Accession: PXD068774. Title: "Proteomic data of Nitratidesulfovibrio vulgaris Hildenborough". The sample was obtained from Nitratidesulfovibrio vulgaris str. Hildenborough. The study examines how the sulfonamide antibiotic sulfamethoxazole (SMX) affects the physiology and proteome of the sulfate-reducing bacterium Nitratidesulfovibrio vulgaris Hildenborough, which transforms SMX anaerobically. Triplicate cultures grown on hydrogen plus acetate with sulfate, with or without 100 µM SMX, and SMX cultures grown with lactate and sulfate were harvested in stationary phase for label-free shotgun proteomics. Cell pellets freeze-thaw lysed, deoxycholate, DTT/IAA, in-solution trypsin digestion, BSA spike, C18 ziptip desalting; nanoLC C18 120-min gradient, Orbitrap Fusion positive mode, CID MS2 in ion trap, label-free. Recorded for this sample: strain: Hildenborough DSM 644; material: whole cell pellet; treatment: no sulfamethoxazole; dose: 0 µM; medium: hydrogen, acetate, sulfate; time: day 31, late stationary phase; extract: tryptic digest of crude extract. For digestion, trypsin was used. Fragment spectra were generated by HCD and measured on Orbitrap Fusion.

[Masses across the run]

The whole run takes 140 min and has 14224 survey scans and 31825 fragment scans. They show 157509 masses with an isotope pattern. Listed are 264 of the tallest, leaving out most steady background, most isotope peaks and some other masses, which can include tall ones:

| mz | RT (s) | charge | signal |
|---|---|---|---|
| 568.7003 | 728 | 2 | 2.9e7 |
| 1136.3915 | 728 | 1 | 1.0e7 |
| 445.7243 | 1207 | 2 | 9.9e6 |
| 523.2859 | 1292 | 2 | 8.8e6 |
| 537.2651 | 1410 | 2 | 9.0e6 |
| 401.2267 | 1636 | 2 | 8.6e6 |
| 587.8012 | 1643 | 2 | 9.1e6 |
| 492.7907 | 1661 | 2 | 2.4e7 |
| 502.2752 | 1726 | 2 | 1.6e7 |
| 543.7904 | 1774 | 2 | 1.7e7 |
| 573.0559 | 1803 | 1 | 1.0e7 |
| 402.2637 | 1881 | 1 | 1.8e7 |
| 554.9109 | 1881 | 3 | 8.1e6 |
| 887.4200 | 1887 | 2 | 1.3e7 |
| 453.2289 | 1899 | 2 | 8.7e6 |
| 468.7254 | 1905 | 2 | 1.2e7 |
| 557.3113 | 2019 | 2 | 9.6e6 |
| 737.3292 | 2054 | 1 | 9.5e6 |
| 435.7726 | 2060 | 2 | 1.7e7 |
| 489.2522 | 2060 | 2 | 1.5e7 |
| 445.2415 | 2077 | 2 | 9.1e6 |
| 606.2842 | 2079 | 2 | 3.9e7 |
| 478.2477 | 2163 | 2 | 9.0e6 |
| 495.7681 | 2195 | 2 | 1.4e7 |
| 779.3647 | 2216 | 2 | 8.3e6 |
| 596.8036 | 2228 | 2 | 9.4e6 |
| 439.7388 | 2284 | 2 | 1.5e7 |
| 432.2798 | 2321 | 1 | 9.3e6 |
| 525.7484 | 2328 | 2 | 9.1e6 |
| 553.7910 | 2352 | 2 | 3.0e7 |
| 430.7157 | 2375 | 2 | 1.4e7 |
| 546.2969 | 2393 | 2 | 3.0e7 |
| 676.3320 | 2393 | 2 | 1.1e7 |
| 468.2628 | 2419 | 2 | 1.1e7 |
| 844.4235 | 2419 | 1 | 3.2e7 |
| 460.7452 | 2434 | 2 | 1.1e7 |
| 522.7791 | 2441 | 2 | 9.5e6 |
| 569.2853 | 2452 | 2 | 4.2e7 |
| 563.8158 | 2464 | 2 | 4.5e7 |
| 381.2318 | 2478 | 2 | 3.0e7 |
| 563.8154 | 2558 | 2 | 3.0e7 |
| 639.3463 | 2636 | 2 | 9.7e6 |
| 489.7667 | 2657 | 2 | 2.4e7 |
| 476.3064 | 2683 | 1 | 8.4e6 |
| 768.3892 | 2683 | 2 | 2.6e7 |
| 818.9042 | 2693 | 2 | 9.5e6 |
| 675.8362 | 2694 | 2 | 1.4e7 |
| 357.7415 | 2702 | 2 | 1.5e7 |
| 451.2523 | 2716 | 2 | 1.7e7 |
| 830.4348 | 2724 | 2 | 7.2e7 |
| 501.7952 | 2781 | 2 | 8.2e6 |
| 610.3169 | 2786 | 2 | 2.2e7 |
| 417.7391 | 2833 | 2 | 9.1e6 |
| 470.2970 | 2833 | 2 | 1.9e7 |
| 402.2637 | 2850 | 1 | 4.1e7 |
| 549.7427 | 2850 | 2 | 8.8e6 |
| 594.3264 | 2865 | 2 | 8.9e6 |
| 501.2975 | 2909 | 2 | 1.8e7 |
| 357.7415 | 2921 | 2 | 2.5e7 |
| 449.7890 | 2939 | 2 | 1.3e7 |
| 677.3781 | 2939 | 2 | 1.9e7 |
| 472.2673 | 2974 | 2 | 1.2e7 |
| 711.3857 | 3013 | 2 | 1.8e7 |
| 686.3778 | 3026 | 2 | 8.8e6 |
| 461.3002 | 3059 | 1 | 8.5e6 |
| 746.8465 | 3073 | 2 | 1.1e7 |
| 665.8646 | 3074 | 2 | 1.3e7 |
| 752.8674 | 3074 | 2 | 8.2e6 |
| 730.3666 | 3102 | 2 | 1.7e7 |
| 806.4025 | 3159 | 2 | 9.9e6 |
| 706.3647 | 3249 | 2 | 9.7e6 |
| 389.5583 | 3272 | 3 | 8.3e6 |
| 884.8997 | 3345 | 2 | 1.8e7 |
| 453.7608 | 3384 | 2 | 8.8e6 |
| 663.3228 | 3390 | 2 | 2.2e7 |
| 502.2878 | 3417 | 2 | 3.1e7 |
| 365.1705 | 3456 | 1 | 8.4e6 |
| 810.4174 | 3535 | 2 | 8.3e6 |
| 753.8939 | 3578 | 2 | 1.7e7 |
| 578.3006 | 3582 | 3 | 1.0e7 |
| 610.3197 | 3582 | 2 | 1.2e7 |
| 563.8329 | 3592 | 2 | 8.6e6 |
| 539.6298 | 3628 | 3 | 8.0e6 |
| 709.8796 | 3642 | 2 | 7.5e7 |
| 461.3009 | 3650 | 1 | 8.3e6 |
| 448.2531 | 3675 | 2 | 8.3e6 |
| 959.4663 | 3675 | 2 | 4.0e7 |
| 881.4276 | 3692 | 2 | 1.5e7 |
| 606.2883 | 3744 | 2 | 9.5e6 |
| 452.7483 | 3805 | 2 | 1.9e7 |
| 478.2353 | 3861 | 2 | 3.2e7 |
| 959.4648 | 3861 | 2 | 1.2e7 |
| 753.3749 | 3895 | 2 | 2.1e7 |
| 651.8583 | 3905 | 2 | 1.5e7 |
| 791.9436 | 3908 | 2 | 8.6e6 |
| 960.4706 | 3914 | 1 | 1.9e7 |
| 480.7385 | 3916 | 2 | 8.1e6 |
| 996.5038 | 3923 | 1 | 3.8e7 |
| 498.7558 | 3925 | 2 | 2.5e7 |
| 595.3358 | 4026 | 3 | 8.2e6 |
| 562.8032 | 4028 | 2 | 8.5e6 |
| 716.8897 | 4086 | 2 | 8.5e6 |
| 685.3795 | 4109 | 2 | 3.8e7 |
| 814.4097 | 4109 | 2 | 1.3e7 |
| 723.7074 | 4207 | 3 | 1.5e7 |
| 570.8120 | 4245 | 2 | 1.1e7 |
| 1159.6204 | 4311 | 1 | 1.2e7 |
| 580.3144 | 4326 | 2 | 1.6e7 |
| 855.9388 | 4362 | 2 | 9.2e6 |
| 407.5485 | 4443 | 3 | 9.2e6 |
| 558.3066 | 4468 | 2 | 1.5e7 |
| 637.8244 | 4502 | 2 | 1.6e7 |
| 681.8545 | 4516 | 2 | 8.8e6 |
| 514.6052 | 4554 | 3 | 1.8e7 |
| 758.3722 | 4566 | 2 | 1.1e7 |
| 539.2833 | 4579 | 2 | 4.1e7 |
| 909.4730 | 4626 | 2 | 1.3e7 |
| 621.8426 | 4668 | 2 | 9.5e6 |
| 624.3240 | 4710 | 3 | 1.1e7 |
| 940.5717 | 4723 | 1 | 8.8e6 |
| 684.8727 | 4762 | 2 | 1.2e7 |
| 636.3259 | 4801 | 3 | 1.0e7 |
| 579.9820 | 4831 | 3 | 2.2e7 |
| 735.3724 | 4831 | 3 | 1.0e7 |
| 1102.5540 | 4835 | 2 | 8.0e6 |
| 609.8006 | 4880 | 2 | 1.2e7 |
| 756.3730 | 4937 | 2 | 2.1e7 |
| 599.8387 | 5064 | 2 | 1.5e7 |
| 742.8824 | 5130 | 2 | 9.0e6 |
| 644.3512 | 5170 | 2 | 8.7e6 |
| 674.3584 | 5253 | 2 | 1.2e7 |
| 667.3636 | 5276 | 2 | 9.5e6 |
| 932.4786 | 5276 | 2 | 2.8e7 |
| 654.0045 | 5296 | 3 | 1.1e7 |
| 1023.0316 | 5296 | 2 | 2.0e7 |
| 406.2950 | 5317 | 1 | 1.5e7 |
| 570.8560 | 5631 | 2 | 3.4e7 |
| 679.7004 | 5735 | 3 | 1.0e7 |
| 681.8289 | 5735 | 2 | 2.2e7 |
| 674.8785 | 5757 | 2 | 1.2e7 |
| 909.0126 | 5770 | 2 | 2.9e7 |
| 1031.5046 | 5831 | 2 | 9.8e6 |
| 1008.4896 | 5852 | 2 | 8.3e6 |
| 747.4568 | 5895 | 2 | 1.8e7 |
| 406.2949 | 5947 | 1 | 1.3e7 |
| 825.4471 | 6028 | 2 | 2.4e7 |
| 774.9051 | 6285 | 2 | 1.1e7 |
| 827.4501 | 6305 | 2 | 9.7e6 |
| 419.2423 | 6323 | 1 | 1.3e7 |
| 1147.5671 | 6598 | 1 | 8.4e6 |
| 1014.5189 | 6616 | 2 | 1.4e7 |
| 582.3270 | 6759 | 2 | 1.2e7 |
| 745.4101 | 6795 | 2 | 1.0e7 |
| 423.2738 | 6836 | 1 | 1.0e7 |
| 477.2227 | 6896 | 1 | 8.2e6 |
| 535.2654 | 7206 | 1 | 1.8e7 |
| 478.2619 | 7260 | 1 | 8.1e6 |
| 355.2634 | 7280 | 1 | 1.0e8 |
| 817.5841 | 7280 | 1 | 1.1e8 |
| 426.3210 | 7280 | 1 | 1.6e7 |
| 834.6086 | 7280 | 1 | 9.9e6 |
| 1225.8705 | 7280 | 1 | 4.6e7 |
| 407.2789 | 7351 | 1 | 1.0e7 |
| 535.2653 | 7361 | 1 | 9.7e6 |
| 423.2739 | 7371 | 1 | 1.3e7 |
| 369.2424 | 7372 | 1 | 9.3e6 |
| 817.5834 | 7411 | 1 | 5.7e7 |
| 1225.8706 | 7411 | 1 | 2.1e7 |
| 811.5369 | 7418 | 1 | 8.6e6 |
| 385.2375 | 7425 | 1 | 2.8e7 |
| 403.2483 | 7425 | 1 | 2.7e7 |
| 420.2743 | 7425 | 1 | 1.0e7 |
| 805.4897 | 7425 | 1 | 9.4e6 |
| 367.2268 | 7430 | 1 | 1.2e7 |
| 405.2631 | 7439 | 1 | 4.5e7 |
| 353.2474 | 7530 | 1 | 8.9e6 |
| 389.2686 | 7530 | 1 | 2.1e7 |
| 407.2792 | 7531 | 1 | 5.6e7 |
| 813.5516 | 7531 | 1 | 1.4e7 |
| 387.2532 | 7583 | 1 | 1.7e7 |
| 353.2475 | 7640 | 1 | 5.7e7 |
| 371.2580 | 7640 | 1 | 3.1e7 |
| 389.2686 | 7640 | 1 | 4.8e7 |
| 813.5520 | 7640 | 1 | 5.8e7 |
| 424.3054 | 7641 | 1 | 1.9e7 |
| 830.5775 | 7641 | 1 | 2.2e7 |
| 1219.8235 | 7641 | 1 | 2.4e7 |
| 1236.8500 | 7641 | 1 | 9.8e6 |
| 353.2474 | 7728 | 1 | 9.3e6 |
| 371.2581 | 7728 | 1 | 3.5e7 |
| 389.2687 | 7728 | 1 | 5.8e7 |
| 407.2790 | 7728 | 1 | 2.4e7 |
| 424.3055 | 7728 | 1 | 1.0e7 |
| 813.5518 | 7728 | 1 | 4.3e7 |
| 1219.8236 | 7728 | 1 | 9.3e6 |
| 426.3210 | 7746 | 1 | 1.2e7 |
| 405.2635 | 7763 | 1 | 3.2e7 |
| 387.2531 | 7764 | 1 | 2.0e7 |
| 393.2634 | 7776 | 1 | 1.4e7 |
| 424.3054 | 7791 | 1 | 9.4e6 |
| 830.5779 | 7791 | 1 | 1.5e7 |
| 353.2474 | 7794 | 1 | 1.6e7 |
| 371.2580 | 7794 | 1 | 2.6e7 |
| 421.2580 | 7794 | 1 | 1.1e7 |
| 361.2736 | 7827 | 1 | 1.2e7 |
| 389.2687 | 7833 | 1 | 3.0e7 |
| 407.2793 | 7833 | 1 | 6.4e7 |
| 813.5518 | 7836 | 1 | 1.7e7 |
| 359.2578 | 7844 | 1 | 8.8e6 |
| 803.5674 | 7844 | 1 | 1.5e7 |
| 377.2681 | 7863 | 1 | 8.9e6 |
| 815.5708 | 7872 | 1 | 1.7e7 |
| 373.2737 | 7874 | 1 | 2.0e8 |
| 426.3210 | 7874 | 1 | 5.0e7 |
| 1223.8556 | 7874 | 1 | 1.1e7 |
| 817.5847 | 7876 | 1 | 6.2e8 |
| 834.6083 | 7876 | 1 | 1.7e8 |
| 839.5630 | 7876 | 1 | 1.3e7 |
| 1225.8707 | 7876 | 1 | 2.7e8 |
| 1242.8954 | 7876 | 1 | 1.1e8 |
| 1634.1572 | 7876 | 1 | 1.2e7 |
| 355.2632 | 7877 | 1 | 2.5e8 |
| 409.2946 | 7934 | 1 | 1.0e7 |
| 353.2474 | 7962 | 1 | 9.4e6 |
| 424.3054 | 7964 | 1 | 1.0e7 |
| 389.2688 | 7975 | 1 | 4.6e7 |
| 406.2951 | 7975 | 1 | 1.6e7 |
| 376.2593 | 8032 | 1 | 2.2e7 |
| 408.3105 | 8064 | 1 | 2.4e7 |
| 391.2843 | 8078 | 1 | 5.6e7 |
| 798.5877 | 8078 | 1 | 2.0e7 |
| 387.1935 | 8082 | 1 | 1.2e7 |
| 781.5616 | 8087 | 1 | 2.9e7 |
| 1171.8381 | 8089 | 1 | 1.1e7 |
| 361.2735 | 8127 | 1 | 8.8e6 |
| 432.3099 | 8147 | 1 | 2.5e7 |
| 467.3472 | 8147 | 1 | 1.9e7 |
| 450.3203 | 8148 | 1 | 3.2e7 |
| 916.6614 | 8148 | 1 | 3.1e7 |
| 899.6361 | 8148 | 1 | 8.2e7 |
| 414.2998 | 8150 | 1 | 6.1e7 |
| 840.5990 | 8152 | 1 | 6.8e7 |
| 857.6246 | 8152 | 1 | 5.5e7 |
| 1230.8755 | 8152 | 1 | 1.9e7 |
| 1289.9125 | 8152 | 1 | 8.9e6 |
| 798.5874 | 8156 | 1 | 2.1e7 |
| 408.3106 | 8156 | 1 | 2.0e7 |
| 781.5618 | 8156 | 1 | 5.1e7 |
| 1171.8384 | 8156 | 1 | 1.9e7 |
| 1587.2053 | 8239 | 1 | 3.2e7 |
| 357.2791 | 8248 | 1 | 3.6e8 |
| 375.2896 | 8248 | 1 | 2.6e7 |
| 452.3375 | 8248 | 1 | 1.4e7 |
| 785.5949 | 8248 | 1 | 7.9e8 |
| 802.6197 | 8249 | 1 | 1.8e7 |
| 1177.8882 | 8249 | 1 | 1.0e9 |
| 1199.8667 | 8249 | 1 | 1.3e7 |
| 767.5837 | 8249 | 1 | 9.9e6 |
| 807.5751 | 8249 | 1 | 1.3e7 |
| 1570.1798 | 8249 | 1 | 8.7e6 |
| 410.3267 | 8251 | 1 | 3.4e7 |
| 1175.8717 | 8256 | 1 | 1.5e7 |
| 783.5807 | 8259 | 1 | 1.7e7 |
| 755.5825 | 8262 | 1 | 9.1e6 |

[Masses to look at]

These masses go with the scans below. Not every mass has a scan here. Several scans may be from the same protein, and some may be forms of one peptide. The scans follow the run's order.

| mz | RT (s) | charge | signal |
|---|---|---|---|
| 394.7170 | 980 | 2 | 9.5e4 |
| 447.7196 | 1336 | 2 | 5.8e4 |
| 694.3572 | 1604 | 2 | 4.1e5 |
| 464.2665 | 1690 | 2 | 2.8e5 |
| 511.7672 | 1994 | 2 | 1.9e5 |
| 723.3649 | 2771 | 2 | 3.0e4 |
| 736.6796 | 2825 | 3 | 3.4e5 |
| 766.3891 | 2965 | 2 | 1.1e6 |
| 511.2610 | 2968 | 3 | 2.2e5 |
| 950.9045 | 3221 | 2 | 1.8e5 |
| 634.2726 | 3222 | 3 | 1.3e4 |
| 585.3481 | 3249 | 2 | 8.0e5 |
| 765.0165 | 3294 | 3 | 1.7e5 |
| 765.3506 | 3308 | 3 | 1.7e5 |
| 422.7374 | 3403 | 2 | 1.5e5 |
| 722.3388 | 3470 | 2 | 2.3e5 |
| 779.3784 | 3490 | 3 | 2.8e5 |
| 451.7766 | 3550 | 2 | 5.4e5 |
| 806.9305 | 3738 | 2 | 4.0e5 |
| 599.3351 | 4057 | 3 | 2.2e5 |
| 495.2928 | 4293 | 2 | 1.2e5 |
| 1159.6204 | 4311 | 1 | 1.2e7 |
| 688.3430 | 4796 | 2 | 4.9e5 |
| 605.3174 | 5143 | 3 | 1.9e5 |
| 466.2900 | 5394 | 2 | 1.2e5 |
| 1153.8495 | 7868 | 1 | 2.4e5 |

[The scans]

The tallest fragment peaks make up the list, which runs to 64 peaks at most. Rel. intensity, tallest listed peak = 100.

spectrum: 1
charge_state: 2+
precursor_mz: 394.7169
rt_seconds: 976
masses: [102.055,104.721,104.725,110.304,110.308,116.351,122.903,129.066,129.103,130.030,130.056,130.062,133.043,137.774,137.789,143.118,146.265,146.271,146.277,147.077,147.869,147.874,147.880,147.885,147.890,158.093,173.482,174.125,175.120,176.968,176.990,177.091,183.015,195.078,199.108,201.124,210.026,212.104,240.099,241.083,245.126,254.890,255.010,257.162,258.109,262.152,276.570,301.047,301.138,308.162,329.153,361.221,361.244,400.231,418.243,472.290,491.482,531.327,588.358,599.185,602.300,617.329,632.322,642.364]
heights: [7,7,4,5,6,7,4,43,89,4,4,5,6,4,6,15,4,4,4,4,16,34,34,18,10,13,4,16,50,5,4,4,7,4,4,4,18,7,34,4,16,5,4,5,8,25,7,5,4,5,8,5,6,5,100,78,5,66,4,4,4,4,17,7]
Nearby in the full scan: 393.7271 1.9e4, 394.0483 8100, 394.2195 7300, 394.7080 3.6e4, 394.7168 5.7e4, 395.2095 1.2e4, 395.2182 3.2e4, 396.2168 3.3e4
Sequences that fit:
- EQIGVSR (prob. 98%)
Source protein: Ribonuclease G (DVU_3055, Q726Q1)
Fragment ions: [(175.120, "y1 +R"), (262.152, "y2 +S"), (361.221, "y3 +V"), (418.243, "y4 +G"), (531.327, "y5 +I"), (258.109, "b2 +EQ"), (158.093, "y1-NH3"), (245.126, "y2-NH3"), (400.231, "y4-H2O"), (257.162, "y5-H2O++"), (642.364, "y6-NH3"), (240.099, "b2-H2O"), (241.083, "b2-NH3"), (102.055, "a1")]

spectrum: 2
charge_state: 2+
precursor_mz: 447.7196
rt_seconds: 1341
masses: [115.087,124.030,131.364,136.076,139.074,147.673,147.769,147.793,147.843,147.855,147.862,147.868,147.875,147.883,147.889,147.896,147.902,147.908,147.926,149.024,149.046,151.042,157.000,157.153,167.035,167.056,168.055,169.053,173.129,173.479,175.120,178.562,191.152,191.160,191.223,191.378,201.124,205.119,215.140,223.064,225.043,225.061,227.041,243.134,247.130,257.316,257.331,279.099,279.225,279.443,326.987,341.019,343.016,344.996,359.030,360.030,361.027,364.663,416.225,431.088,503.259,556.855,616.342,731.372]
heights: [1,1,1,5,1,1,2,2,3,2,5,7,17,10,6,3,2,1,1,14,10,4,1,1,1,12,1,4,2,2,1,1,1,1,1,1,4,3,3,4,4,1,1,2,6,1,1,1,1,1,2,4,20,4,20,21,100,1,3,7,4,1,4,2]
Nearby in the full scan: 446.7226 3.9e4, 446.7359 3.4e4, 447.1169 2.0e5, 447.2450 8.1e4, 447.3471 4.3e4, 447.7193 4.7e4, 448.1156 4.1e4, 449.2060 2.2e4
Sequences that fit:
- YDLSPSGR (prob. 90%)
Source protein: Bifunctional protein FolD (folD, Q72F91)
Fragment ions: [(175.120, "y1 +R"), (416.225, "y4 +PSG"), (503.259, "y5 +S"), (616.342, "y6 +L"), (731.372, "y7 +D"), (279.099, "b2 +YD"), (136.076, "immonium Y")]

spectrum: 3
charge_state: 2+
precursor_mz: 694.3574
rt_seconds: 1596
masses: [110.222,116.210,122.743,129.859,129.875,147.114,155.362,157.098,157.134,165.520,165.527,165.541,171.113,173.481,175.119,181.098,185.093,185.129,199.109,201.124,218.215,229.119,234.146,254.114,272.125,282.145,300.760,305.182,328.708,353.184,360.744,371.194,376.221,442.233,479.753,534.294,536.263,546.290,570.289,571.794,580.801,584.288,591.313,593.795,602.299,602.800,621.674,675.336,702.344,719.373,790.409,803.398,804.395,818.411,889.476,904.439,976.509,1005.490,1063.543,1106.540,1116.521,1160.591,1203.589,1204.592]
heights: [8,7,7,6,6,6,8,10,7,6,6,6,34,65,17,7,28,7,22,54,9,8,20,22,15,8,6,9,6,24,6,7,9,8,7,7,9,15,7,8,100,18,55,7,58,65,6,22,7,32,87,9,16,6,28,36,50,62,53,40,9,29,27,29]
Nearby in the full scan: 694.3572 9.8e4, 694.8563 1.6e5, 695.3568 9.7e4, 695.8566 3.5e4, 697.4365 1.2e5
Sequences that fit:
- LAPTTTQEELER (prob. 99%)
Source protein: Bifunctional protein FolD (folD, Q72F91)
Fragment ions: [(175.119, "y1 +R"), (546.290, "y4 +ELE"), (675.336, "y5 +E"), (803.398, "y6 +Q"), (904.439, "y7 +T"), (1005.490, "y8 +T"), (1106.540, "y9 +T"), (1203.589, "y10 +P"), (602.299, "y10++"), (185.129, "b2 +LA"), (157.134, "a2"), (371.194, "int. APTT"), (602.800, "y10++ isotope"), (1204.592, "y10 isotope")]
Likely co-fragmented peptide: DIPSSVAQGSAAASK/2 at m/z 694.86, with y1 147.114, b2 229.119, y2 234.146, y3 305.182, y4 376.221, y6 534.294, y7 591.313, y8 719.373, y9 790.409, y10 889.476, y11 976.509, y12 1063.543, y13 1160.591

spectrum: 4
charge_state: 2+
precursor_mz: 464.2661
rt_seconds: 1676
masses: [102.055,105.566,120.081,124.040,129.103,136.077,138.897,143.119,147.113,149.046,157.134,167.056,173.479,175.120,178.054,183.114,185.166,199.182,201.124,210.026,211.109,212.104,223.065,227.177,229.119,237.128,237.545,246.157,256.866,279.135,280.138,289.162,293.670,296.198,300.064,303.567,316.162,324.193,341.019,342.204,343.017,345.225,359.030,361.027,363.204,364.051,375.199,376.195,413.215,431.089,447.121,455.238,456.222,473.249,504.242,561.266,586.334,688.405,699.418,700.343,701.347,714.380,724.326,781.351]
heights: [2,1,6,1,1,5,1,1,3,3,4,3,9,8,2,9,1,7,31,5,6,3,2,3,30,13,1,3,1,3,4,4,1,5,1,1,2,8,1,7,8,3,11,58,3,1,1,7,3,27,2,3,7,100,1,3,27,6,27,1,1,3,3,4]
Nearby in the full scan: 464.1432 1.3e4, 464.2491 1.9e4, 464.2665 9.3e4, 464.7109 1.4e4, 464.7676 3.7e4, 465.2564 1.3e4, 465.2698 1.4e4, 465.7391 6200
Sequences that fit:
- EVILPSGGR (prob. 99%)
Source protein: Ribonuclease G (DVU_3055, Q726Q1)
Fragment ions: [(175.120, "y1 +R"), (289.162, "y3 +GG"), (376.195, "y4 +S"), (473.249, "y5 +P"), (237.128, "y5++"), (586.334, "y6 +L"), (293.670, "y6++"), (699.418, "y7 +I"), (229.119, "b2 +EV"), (342.204, "b3 +I"), (455.238, "y5-H2O"), (456.222, "y5-NH3"), (211.109, "b2-H2O"), (324.193, "b3-H2O"), (102.055, "a1"), (201.124, "a2"), (199.182, "int. IL-CO"), (227.177, "int. IL")]

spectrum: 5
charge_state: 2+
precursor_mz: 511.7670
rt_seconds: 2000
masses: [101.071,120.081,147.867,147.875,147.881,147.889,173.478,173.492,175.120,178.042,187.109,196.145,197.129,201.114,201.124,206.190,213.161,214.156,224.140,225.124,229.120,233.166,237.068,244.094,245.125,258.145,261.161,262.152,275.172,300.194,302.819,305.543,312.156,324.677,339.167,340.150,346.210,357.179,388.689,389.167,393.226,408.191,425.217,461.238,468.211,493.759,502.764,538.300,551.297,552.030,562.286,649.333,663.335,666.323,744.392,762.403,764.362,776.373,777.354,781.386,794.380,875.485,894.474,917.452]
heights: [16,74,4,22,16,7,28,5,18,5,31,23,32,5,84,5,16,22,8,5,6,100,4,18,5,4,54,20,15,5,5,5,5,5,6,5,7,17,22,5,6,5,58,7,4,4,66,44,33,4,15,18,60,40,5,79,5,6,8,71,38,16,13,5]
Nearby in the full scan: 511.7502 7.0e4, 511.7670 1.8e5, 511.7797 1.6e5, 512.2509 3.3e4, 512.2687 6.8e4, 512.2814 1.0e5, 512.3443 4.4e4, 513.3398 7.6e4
Sequences that fit:
- QLDQIYSR (prob. 99%)
Source protein: Ribonuclease G (DVU_3055, Q726Q1)
Fragment ions: [(175.120, "y1 +R"), (262.152, "y2 +S"), (425.217, "y3 +Y"), (538.300, "y4 +I"), (781.386, "y6 +DQ"), (894.474, "y7 +L"), (357.179, "b3 +QLD"), (245.125, "y2-NH3"), (408.191, "y3-NH3"), (649.333, "y5-NH3"), (324.677, "y5-H2O++"), (764.362, "y6-NH3"), (224.140, "b2-H2O"), (225.124, "b2-NH3"), (339.167, "b3-H2O"), (340.150, "b3-NH3"), (468.211, "b4-NH3"), (101.071, "a1"), (214.156, "a2"), (502.764, "p-H2O++")]
Likely co-fragmented peptide: FLVTTDAQK/2 at m/z 511.78, with b2 261.161, y2 275.172, y3 346.210, y4 461.238, y5 562.286, y6 663.335, y7 762.403, y8 875.485

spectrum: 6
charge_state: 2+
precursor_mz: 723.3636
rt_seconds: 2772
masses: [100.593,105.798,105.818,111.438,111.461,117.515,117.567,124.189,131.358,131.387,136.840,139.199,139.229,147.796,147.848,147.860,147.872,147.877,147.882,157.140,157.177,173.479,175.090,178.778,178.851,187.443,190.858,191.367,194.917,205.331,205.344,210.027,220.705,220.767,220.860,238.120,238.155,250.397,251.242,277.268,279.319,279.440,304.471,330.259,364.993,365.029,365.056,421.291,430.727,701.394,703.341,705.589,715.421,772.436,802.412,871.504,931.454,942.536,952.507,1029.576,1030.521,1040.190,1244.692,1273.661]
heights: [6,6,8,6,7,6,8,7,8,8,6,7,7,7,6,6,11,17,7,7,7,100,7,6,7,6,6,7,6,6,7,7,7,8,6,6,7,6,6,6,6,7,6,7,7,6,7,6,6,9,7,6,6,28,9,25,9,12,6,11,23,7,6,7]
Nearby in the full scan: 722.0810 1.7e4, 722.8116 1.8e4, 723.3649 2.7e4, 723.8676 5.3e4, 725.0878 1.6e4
Sequences that fit:
- ATSGVVEVALDNDR (prob. 90%)
Source protein: HAMP domain protein (DVU_1562, Q72BS2)
Fragment ions: [(703.341, "y6"), (802.412, "y7 +V"), (931.454, "y8 +E"), (1030.521, "y9 +V")]

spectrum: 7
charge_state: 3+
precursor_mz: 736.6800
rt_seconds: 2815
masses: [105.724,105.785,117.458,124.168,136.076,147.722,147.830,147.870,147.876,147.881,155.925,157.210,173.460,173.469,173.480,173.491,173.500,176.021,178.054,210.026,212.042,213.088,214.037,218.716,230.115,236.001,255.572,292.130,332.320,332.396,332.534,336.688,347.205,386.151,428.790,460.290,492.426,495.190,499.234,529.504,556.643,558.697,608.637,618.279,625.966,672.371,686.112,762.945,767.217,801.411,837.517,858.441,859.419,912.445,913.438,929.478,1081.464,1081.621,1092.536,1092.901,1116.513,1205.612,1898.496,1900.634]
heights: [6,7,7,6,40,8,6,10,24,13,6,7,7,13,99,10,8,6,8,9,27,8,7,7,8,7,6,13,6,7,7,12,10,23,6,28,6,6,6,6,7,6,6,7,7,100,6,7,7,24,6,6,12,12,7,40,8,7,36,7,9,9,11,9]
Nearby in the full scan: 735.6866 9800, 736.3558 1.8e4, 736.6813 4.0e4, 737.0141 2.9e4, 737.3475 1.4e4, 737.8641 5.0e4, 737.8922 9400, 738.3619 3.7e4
Sequences that fit:
- GTTEQTPC(cam)QIYQEPDLATR (prob. 90%)
Source protein: Ribonuclease G (DVU_3055, Q726Q1)
Fragment ions: [(347.205, "y3 +ATR"), (460.290, "y4 +L"), (672.371, "y6 +PD"), (336.688, "y6++"), (801.411, "y7 +E"), (929.478, "y8 +Q"), (1092.536, "y9 +Y"), (1205.612, "y10 +I"), (618.279, "b6"), (1116.513, "b10"), (912.445, "y8-NH3"), (386.151, "int. PC(cam)Q"), (499.234, "int. PC(cam)QI"), (136.076, "immonium Y")]

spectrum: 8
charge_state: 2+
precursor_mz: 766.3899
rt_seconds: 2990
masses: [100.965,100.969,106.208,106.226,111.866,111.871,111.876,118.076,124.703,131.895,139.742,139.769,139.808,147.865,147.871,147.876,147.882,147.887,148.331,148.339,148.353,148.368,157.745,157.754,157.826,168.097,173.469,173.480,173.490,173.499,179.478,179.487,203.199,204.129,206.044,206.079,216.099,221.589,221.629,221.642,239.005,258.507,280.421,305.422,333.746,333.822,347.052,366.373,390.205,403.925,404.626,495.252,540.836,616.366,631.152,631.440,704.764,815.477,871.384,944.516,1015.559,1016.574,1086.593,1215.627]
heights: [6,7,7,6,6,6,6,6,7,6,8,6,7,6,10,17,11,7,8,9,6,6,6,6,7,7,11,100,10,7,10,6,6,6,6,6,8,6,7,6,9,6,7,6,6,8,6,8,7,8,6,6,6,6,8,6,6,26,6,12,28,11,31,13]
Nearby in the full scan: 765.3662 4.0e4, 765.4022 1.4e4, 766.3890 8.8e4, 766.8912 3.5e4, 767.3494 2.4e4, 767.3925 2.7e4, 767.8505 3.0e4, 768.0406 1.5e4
Sequences that fit:
- TNTEAAESIAQQLR (prob. 90%)
Source protein: Ribonuclease G (DVU_3055, Q726Q1)
Fragment ions: [(815.477, "y7"), (944.516, "y8 +E"), (1015.559, "y9 +A"), (1086.593, "y10 +A"), (1215.627, "y11 +E"), (216.099, "b2 +TN")]

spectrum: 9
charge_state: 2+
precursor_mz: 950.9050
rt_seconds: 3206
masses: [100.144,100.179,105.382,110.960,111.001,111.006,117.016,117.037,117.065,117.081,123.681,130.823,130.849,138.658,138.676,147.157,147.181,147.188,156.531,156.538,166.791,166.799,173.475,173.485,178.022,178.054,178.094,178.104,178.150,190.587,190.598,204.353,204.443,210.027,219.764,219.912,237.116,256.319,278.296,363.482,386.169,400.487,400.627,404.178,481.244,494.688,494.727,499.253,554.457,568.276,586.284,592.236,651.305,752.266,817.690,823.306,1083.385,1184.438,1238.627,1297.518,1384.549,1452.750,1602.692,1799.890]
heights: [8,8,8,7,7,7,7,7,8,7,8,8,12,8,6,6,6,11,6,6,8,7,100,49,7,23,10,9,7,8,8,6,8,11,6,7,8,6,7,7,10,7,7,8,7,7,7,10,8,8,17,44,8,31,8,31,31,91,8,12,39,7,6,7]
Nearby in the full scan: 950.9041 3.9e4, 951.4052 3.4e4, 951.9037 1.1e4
Sequences that fit:
- TGSSALSITMEAC(cam)PC(cam)C(cam)R (prob. 99%)
Source protein: Ribonuclease G (DVU_3055, Q726Q1)
Fragment ions: [(592.236, "y4"), (752.266, "y5 +C(cam)"), (823.306, "y6 +A"), (1083.385, "y8 +ME"), (1184.438, "y9 +T"), (1297.518, "y10 +I"), (1384.549, "y11 +S"), (404.178, "b5"), (386.169, "b5-H2O"), (499.253, "b6-H2O"), (586.284, "b7-H2O")]

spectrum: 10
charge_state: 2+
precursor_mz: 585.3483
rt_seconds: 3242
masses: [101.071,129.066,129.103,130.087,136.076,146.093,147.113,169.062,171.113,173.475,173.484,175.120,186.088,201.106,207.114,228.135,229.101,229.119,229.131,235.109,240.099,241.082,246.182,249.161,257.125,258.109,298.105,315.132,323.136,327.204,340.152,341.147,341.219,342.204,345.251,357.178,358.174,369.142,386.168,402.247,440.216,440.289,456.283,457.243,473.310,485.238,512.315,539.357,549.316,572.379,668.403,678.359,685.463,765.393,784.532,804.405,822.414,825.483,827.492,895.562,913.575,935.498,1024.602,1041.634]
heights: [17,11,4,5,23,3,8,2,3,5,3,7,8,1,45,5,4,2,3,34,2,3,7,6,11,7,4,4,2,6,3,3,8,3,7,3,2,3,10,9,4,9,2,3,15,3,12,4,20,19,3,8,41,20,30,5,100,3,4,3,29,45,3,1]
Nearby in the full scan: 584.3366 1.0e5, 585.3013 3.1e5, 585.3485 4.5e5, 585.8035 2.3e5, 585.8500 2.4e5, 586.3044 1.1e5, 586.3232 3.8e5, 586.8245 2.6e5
Sequences that fit:
- AGQEVLVQVVK (prob. 99%)
Source protein: Ribonuclease G (DVU_3055, Q726Q1)
Fragment ions: [(147.113, "y1 +K"), (246.182, "y2 +V"), (345.251, "y3 +V"), (473.310, "y4 +Q"), (572.379, "y5 +V"), (685.463, "y6 +L"), (784.532, "y7 +V"), (913.575, "y8 +E"), (1041.634, "y9 +Q"), (129.066, "b2 +AG"), (257.125, "b3 +Q"), (386.168, "b4 +E"), (485.238, "b5 +V"), (129.103, "y1-H2O"), (130.087, "y1-NH3"), (456.283, "y4-NH3"), (895.562, "y8-H2O"), (1024.602, "y9-NH3"), (512.315, "y9-H2O++"), (240.099, "b3-NH3"), (369.142, "b4-NH3"), (101.071, "a2"), (229.131, "a3"), (358.174, "a4"), (457.243, "a5"), (315.132, "int. GQE"), (327.204, "int. VQV"), (341.219, "int. LVQ"), (342.204, "int. EVL"), (357.178, "int. QEV"), (440.289, "int. VLVQ")]
Likely co-fragmented peptide: AYIGSEFGAVR/2 at m/z 585.30, with y1 175.120, b2 235.109, y4 402.247, y5 549.316, y6 678.359, y7 765.393, y8 822.414, y9 935.498

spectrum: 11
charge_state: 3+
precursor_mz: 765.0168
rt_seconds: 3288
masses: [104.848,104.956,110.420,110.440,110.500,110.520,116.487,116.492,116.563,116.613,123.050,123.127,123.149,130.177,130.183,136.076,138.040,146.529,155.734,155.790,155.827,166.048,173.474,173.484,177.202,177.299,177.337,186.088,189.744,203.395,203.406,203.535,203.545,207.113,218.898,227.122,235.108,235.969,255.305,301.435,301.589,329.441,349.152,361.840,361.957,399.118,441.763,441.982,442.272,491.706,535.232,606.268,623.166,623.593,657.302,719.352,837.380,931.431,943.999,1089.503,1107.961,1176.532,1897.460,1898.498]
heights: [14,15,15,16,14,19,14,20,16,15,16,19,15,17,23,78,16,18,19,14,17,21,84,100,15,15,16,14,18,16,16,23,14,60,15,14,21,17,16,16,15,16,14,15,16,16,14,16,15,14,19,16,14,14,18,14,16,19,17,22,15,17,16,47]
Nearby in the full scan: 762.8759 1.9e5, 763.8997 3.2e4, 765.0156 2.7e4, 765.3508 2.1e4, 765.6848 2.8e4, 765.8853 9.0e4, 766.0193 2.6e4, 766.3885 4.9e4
Sequences that fit:
- YANATVTVC(cam)HSGTPDLAAEC(cam)R (prob. 99%)
Source protein: Bifunctional protein FolD (folD, Q72F91)
Fragment ions: [(535.232, "y4"), (606.268, "y5 +A"), (719.352, "y6 +L"), (931.431, "y8 +PD"), (1089.503, "y10 +GT"), (1176.532, "y11 +S"), (657.302, "y12++ +H"), (837.380, "y15++ +TVC(cam)"), (235.108, "b2 +YA"), (349.152, "b3 +N"), (207.113, "a2"), (136.076, "immonium Y")]

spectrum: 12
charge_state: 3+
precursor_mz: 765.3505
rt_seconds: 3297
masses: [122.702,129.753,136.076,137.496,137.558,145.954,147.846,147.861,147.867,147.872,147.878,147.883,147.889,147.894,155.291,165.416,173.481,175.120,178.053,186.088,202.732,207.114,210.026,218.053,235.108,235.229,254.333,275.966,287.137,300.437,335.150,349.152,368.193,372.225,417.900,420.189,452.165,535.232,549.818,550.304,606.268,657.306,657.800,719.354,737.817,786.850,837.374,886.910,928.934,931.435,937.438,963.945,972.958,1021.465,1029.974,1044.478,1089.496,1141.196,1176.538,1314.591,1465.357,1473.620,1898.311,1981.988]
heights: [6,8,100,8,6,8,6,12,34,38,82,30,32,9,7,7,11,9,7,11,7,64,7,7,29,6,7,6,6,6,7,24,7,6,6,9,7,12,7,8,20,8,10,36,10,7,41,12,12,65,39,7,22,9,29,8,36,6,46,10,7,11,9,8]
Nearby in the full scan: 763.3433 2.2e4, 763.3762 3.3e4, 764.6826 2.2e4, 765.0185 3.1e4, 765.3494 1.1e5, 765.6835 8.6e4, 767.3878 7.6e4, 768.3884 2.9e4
Sequences that fit:
- YANATVTVC(cam)HSGTPDLAAEC(cam)R via the M+1 peak (prob. 99%)
Source protein: Bifunctional protein FolD (folD, Q72F91)
Fragment ions: [(175.120, "y1 +R"), (335.150, "y2 +C(cam)"), (535.232, "y4 +AE"), (606.268, "y5 +A"), (719.354, "y6 +L"), (931.435, "y8 +PD"), (1089.496, "y10 +GT"), (1176.538, "y11 +S"), (657.306, "y12++ +H"), (1473.620, "y13 +C(cam)"), (786.850, "y14++ +V"), (837.374, "y15++ +T"), (886.910, "y16++ +V"), (937.438, "y17++ +T"), (972.958, "y18++ +A"), (1029.974, "y19++ +N"), (235.108, "b2 +YA"), (349.152, "b3 +N"), (420.189, "b4 +A"), (963.945, "y18-H2O++"), (1021.465, "y19-NH3++"), (207.114, "a2"), (186.088, "int. AN"), (287.137, "int. NAT"), (136.076, "immonium Y")]

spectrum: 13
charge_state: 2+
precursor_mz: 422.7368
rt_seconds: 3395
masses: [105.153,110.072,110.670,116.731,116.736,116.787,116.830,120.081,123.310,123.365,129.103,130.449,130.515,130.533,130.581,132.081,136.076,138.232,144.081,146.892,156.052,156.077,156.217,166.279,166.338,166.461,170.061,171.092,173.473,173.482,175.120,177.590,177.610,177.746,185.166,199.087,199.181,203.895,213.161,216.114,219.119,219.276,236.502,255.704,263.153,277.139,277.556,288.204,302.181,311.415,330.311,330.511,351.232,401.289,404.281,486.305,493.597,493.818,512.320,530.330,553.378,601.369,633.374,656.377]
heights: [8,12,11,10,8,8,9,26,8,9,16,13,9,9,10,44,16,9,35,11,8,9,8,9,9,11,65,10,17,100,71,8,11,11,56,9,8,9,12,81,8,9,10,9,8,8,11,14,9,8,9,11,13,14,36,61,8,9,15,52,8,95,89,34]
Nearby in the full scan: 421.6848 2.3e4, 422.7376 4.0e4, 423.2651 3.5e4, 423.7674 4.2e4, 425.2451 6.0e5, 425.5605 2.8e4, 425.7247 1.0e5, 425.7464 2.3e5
Sequences that fit: none found

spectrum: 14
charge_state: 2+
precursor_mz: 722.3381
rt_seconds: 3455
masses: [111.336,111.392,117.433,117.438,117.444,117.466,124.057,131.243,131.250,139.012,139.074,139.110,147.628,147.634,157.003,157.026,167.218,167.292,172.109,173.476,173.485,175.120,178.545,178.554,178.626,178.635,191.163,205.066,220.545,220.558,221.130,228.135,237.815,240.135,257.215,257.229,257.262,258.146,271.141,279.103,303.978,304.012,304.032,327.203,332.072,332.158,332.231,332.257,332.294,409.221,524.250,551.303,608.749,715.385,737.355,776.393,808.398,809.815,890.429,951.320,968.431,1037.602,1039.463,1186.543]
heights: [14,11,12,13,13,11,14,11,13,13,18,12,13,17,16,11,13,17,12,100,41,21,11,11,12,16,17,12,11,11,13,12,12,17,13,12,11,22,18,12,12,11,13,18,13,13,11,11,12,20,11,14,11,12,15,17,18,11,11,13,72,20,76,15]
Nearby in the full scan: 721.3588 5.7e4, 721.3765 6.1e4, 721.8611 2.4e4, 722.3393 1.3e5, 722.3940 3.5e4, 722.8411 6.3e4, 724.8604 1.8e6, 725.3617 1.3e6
Sequences that fit:
- GVTFAC(cam)ANVDSFR (prob. 99%)
Source protein: Aldehyde:ferredoxin oxidoreductase, tungsten-containing, putative (DVU_0687, Q72E91)
Fragment ions: [(175.120, "y1 +R"), (409.221, "y3 +SF"), (524.250, "y4 +D"), (737.355, "y6 +NV"), (808.398, "y7 +A"), (968.431, "y8 +C(cam)"), (1039.463, "y9 +A"), (1186.543, "y10 +F"), (258.146, "b3 +GVT"), (240.135, "b3-H2O")]

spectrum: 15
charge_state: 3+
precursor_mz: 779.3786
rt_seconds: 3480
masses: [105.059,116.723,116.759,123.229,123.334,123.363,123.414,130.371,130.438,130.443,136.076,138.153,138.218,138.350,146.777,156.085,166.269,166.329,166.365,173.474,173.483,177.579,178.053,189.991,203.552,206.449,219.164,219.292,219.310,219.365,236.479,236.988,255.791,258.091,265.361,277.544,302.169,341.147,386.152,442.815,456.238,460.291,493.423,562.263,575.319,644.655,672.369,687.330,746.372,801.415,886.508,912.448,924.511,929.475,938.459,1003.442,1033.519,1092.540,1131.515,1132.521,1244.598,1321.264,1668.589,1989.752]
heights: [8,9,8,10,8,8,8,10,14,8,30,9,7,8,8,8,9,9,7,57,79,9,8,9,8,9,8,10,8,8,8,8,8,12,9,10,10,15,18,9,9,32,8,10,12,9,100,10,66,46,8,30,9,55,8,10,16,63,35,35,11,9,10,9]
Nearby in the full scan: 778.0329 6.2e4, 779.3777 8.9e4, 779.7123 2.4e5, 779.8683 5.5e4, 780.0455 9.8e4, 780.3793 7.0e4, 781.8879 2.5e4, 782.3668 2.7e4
Against scan 7, the neutral mass is about 128.10 Da heavier. The peaks in common include scan 7's y4, y6, y7, y8 and y9. Shifted by that mass: that scan's b6 to 746.372 (b7 here), b10 to 1244.598 (b11 here).
Sequences that fit:
- KGTTEQTPC(cam)QIYQEPDLATR (prob. 90%)
Source protein: Ribonuclease G (DVU_3055, Q726Q1)
Fragment ions: [(460.291, "y4"), (575.319, "y5 +D"), (672.369, "y6 +P"), (801.415, "y7 +E"), (929.475, "y8 +Q"), (1092.540, "y9 +Y"), (746.372, "b7"), (1131.515, "b10 +PC(cam)Q"), (1244.598, "b11 +I"), (912.448, "y8-NH3"), (456.238, "y8-H2O++"), (258.091, "int. PC(cam)"), (386.152, "int. PC(cam)Q"), (136.076, "immonium Y"), (1132.521, "b10 isotope")]

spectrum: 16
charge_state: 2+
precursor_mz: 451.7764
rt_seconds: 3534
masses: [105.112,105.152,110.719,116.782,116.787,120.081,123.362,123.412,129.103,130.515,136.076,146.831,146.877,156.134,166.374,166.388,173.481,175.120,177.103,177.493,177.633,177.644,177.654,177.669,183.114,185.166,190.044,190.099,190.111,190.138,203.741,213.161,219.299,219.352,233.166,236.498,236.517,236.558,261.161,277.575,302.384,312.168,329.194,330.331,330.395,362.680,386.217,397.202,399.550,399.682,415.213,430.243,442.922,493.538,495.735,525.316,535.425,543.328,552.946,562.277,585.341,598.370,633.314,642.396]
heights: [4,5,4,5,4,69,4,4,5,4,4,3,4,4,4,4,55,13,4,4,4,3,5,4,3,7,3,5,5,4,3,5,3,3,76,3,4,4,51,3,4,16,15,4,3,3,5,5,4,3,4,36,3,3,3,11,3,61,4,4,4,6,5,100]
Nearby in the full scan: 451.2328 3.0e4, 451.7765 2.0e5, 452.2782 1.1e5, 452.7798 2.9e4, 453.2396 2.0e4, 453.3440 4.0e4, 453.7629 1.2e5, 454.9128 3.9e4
Sequences that fit:
- FLVLTPGR (prob. 99%)
Source protein: Ribonuclease G (DVU_3055, Q726Q1)
Fragment ions: [(175.120, "y1 +R"), (329.194, "y3 +PG"), (430.243, "y4 +T"), (543.328, "y5 +L"), (642.396, "y6 +V"), (261.161, "b2 +FL"), (312.168, "y3-NH3"), (525.316, "y5-H2O"), (233.166, "a2"), (185.166, "int. LV-CO"), (213.161, "int. LV"), (120.081, "immonium F")]

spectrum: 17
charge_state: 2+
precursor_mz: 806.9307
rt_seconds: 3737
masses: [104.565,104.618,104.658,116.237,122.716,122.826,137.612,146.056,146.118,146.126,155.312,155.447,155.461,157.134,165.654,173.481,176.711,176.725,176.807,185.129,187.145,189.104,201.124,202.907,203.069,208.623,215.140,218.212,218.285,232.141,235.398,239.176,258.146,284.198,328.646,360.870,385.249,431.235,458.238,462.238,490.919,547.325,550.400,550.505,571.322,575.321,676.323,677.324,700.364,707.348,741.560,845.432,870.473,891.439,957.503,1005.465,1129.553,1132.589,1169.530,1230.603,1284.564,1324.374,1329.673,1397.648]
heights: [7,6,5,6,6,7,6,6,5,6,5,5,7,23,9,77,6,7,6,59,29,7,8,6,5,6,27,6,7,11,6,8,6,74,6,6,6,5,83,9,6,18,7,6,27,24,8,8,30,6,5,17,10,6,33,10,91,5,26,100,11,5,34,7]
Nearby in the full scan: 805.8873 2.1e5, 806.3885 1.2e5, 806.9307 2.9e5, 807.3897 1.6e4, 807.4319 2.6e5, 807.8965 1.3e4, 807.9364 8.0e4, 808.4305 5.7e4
Sequences that fit:
- ALVVTGDSGIELPEGR (prob. 99%)
Source protein: Aldehyde:ferredoxin oxidoreductase, tungsten-containing, putative (DVU_0687, Q72E91)
Fragment ions: [(232.141, "y2 +GR"), (458.238, "y4 +PE"), (571.322, "y5 +L"), (700.364, "y6 +E"), (870.473, "y8 +GI"), (957.503, "y9 +S"), (1129.553, "y11 +GD"), (1230.603, "y12 +T"), (1329.673, "y13 +V"), (185.129, "b2 +AL"), (284.198, "b3 +V"), (157.134, "a2"), (201.124, "int. VT"), (203.069, "int. DS"), (258.146, "int. VTG")]

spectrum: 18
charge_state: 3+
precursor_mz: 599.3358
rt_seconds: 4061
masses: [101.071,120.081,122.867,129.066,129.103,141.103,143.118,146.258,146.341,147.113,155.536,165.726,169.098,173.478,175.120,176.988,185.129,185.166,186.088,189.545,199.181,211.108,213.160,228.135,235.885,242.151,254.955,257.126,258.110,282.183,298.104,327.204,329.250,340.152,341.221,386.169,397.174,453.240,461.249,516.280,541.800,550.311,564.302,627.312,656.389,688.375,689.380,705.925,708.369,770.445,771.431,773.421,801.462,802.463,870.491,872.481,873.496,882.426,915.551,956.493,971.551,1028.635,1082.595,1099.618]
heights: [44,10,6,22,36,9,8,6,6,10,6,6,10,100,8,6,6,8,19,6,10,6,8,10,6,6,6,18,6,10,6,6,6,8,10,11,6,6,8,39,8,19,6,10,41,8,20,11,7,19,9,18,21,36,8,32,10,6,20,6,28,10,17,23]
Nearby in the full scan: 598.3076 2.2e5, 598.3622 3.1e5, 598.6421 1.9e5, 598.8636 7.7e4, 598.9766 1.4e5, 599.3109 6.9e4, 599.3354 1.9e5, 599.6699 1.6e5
Against scan 10, this peptide measures about 626.30 Da heavier. The peaks in common include that scan's b2, b3, b4 and y1. Shifted by that mass: scan 10's y2 to 872.481 (y8 here), y3 to 971.551 (y9 here), y4 to 1099.618 (y10 here).
Sequences that fit:
- AGQEVLVQVVKEPTGNK (prob. 99%)
Source protein: Ribonuclease G (DVU_3055, Q726Q1)
Fragment ions: [(147.113, "y1 +K"), (516.280, "y5"), (773.421, "y7 +KE"), (872.481, "y8 +V"), (971.551, "y9 +V"), (1099.618, "y10 +Q"), (550.311, "y10++"), (656.389, "y12++ +LV"), (705.925, "y13++ +V"), (770.445, "y14++ +E"), (129.066, "b2 +AG"), (257.126, "b3 +Q"), (386.169, "b4 +E"), (129.103, "y1-H2O"), (627.312, "y6-H2O"), (1082.595, "y10-NH3"), (541.800, "y10-NH3++"), (101.071, "a2"), (185.166, "int. VL-CO"), (186.088, "int. GQ"), (213.160, "int. VL"), (228.135, "int. VQ"), (258.110, "int. QE"), (327.204, "int. VQV"), (341.221, "int. LVQ")]
Likely co-fragmented peptide: APLILQVSAGAR/2 at m/z 598.36, with b2 169.098, y1 175.120, b3 282.183, y5 461.249, y7 688.375, y8 801.462

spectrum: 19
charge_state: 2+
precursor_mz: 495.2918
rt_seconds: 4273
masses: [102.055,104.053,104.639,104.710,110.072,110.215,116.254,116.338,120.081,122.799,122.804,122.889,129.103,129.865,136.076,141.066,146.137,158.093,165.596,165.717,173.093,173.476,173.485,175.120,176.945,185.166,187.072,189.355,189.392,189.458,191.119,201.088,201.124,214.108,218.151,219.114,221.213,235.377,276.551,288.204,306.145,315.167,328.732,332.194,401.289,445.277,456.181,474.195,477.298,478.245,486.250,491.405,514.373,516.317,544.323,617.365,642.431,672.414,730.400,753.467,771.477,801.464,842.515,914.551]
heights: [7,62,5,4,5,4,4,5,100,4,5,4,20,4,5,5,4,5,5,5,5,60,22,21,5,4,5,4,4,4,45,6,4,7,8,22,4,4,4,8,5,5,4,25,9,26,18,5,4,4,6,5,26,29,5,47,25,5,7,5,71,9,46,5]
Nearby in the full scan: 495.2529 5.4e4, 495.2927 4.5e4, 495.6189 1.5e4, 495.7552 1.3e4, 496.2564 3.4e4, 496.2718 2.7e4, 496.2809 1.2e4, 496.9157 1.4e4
Sequences that fit:
- FAEQLLLR (prob. 99%)
Source protein: Aldehyde:ferredoxin oxidoreductase, tungsten-containing, putative (DVU_0687, Q72E91)
Fragment ions: [(175.120, "y1 +R"), (288.204, "y2 +L"), (401.289, "y3 +L"), (514.373, "y4 +L"), (642.431, "y5 +Q"), (771.477, "y6 +E"), (842.515, "y7 +A"), (219.114, "b2 +FA"), (158.093, "y1-NH3"), (753.467, "y6-H2O"), (191.119, "a2"), (173.093, "int. AE-CO"), (201.088, "int. AE"), (102.055, "immonium E"), (120.081, "immonium F")]

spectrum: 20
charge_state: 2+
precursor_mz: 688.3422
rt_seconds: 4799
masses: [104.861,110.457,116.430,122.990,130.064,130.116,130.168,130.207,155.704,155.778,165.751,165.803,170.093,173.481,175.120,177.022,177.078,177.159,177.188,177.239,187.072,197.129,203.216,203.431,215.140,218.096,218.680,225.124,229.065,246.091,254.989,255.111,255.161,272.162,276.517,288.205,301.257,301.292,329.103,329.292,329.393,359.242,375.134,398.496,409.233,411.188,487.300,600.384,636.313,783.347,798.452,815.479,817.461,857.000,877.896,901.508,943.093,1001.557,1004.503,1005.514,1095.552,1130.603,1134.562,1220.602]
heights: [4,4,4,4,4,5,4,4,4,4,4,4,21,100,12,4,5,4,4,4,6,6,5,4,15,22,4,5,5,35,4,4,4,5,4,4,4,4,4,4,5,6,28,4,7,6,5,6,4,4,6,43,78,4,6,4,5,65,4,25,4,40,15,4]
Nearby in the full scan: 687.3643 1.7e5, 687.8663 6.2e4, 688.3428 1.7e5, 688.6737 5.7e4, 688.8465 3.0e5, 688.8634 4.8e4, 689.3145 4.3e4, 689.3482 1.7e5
Sequences that fit:
- NMEWQSLQALR (prob. 99%)
Source protein: Ribonuclease G (DVU_3055, Q726Q1)
Fragment ions: [(175.120, "y1 +R"), (288.205, "y2 +L"), (359.242, "y3 +A"), (487.300, "y4 +Q"), (600.384, "y5 +L"), (815.479, "y7 +QS"), (1001.557, "y8 +W"), (1130.603, "y9 +E"), (246.091, "b2 +NM"), (375.134, "b3 +E"), (798.452, "y7-NH3"), (229.065, "b2-NH3"), (218.096, "a2")]

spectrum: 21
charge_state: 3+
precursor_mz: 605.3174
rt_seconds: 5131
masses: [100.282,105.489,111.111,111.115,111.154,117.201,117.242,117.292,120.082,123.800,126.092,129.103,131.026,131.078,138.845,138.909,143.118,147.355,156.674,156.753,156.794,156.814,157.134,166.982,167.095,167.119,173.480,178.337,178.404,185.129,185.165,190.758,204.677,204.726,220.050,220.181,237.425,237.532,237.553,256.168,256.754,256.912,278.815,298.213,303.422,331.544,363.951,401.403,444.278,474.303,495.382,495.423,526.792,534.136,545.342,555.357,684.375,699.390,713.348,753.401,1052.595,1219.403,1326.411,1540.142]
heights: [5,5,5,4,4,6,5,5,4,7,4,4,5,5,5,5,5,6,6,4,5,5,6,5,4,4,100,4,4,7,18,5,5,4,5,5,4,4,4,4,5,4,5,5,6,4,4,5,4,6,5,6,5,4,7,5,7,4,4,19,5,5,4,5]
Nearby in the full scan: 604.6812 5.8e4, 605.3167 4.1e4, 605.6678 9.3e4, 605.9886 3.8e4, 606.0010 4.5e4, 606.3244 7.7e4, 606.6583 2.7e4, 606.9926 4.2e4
Sequences that fit:
- LAALLLEQAEDSDRNR (prob. 60%)
Source protein: Transcriptional regulator, putative (DVU_2097, Q72AA0), if the peptide is right
Fragment ions: [(185.129, "b2 +LA"), (256.168, "b3 +A"), (1052.595, "b10"), (167.119, "b2-H2O"), (157.134, "a2")]

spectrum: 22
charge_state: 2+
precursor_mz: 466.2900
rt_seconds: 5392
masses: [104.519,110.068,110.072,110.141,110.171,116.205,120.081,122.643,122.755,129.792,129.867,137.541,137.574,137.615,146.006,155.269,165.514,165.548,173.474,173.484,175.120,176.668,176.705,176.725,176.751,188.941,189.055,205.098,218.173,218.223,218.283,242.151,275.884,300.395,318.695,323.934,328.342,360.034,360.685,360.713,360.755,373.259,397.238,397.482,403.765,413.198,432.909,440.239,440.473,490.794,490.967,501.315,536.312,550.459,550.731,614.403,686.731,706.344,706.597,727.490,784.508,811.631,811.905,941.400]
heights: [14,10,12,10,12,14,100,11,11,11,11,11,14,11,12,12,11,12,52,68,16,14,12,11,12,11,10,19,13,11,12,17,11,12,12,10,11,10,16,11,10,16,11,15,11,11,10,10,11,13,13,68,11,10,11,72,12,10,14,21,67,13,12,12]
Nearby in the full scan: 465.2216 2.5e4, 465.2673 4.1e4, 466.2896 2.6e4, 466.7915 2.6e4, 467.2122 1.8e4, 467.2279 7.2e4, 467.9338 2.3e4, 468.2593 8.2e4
Sequences that fit:
- FGLLQVVR (prob. 99%)
Source protein: Ribonuclease G (DVU_3055, Q726Q1)
Fragment ions: [(175.120, "y1 +R"), (373.259, "y3 +VV"), (501.315, "y4 +Q"), (614.403, "y5 +L"), (727.490, "y6 +L"), (784.508, "y7 +G"), (205.098, "b2 +FG"), (120.081, "immonium F")]

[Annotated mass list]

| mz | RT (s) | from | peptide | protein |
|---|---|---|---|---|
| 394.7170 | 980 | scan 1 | EQIGVSR | Ribonuclease G (Q726Q1) |
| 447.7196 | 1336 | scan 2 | YDLSPSGR | folD |
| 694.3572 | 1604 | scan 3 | LAPTTTQEELER | folD |
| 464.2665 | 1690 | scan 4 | EVILPSGGR | Ribonuclease G (Q726Q1) |
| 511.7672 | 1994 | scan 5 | QLDQIYSR | Ribonuclease G (Q726Q1) |
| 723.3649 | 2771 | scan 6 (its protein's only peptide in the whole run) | ATSGVVEVALDNDR | HAMP domain protein (Q72BS2) (rests on one peptide) |
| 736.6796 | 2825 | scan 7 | GTTEQTPC(cam)QIYQEPDLATR | Ribonuclease G (Q726Q1) |
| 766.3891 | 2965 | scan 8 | TNTEAAESIAQQLR | Ribonuclease G (Q726Q1) |
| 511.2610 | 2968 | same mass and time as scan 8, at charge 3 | TNTEAAESIAQQLR | Ribonuclease G (Q726Q1) |
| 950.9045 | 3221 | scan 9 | TGSSALSITMEAC(cam)PC(cam)C(cam)R | Ribonuclease G (Q726Q1) |
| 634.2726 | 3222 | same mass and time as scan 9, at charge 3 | TGSSALSITMEAC(cam)PC(cam)C(cam)R | Ribonuclease G (Q726Q1) |
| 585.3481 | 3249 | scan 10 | AGQEVLVQVVK | Ribonuclease G (Q726Q1) |
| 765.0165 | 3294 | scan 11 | YANATVTVC(cam)HSGTPDLAAEC(cam)R | folD |
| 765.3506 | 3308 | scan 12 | YANATVTVC(cam)HSGTPDLAAEC(cam)R via the M+1 peak | folD |
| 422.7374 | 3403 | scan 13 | unassigned | - |
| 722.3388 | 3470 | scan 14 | GVTFAC(cam)ANVDSFR | Aldehyde:ferredoxin oxidoreductase, tungsten-containing, putative (Q72E91) |
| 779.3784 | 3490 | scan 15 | KGTTEQTPC(cam)QIYQEPDLATR | Ribonuclease G (Q726Q1) |
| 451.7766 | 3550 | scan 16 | FLVLTPGR | Ribonuclease G (Q726Q1) |
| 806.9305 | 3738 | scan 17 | ALVVTGDSGIELPEGR | Aldehyde:ferredoxin oxidoreductase, tungsten-containing, putative (Q72E91) |
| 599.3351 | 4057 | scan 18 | AGQEVLVQVVKEPTGNK | Ribonuclease G (Q726Q1) |
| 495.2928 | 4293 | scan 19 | FAEQLLLR | Aldehyde:ferredoxin oxidoreductase, tungsten-containing, putative (Q72E91) |
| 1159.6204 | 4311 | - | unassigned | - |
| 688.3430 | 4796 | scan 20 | NMEWQSLQALR | Ribonuclease G (Q726Q1) |
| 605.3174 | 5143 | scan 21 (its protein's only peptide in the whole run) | LAALLLEQAEDSDRNR (uncertain) | Transcriptional regulator, putative (Q72AA0), if the peptide is right (rests on one peptide) |
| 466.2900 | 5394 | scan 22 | FGLLQVVR | Ribonuclease G (Q726Q1) |
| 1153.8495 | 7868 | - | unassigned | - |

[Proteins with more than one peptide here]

- Scans 1, 4, 5, 7, 8, 9, 10, 15, 16, 18, 20 and 22: 12 peptides of Ribonuclease G (DVU_3055, Q726Q1). These scans cover residues 106-122, 136-150, 207-226, 284-300, 332-345, 392-399, 402-418 and 425-435 of its 489 residues.
- Scans 2, 3, 11 and 12: 3 peptides of Bifunctional protein FolD (folD, Q72F91). These scans cover residues 68-79, 151-158 and 183-203 of its 286 residues.
- Scans 14, 17 and 19: 3 peptides of Aldehyde:ferredoxin oxidoreductase, tungsten-containing, putative (DVU_0687, Q72E91). These scans cover residues 178-190, 208-223 and 284-291 of its 594 residues.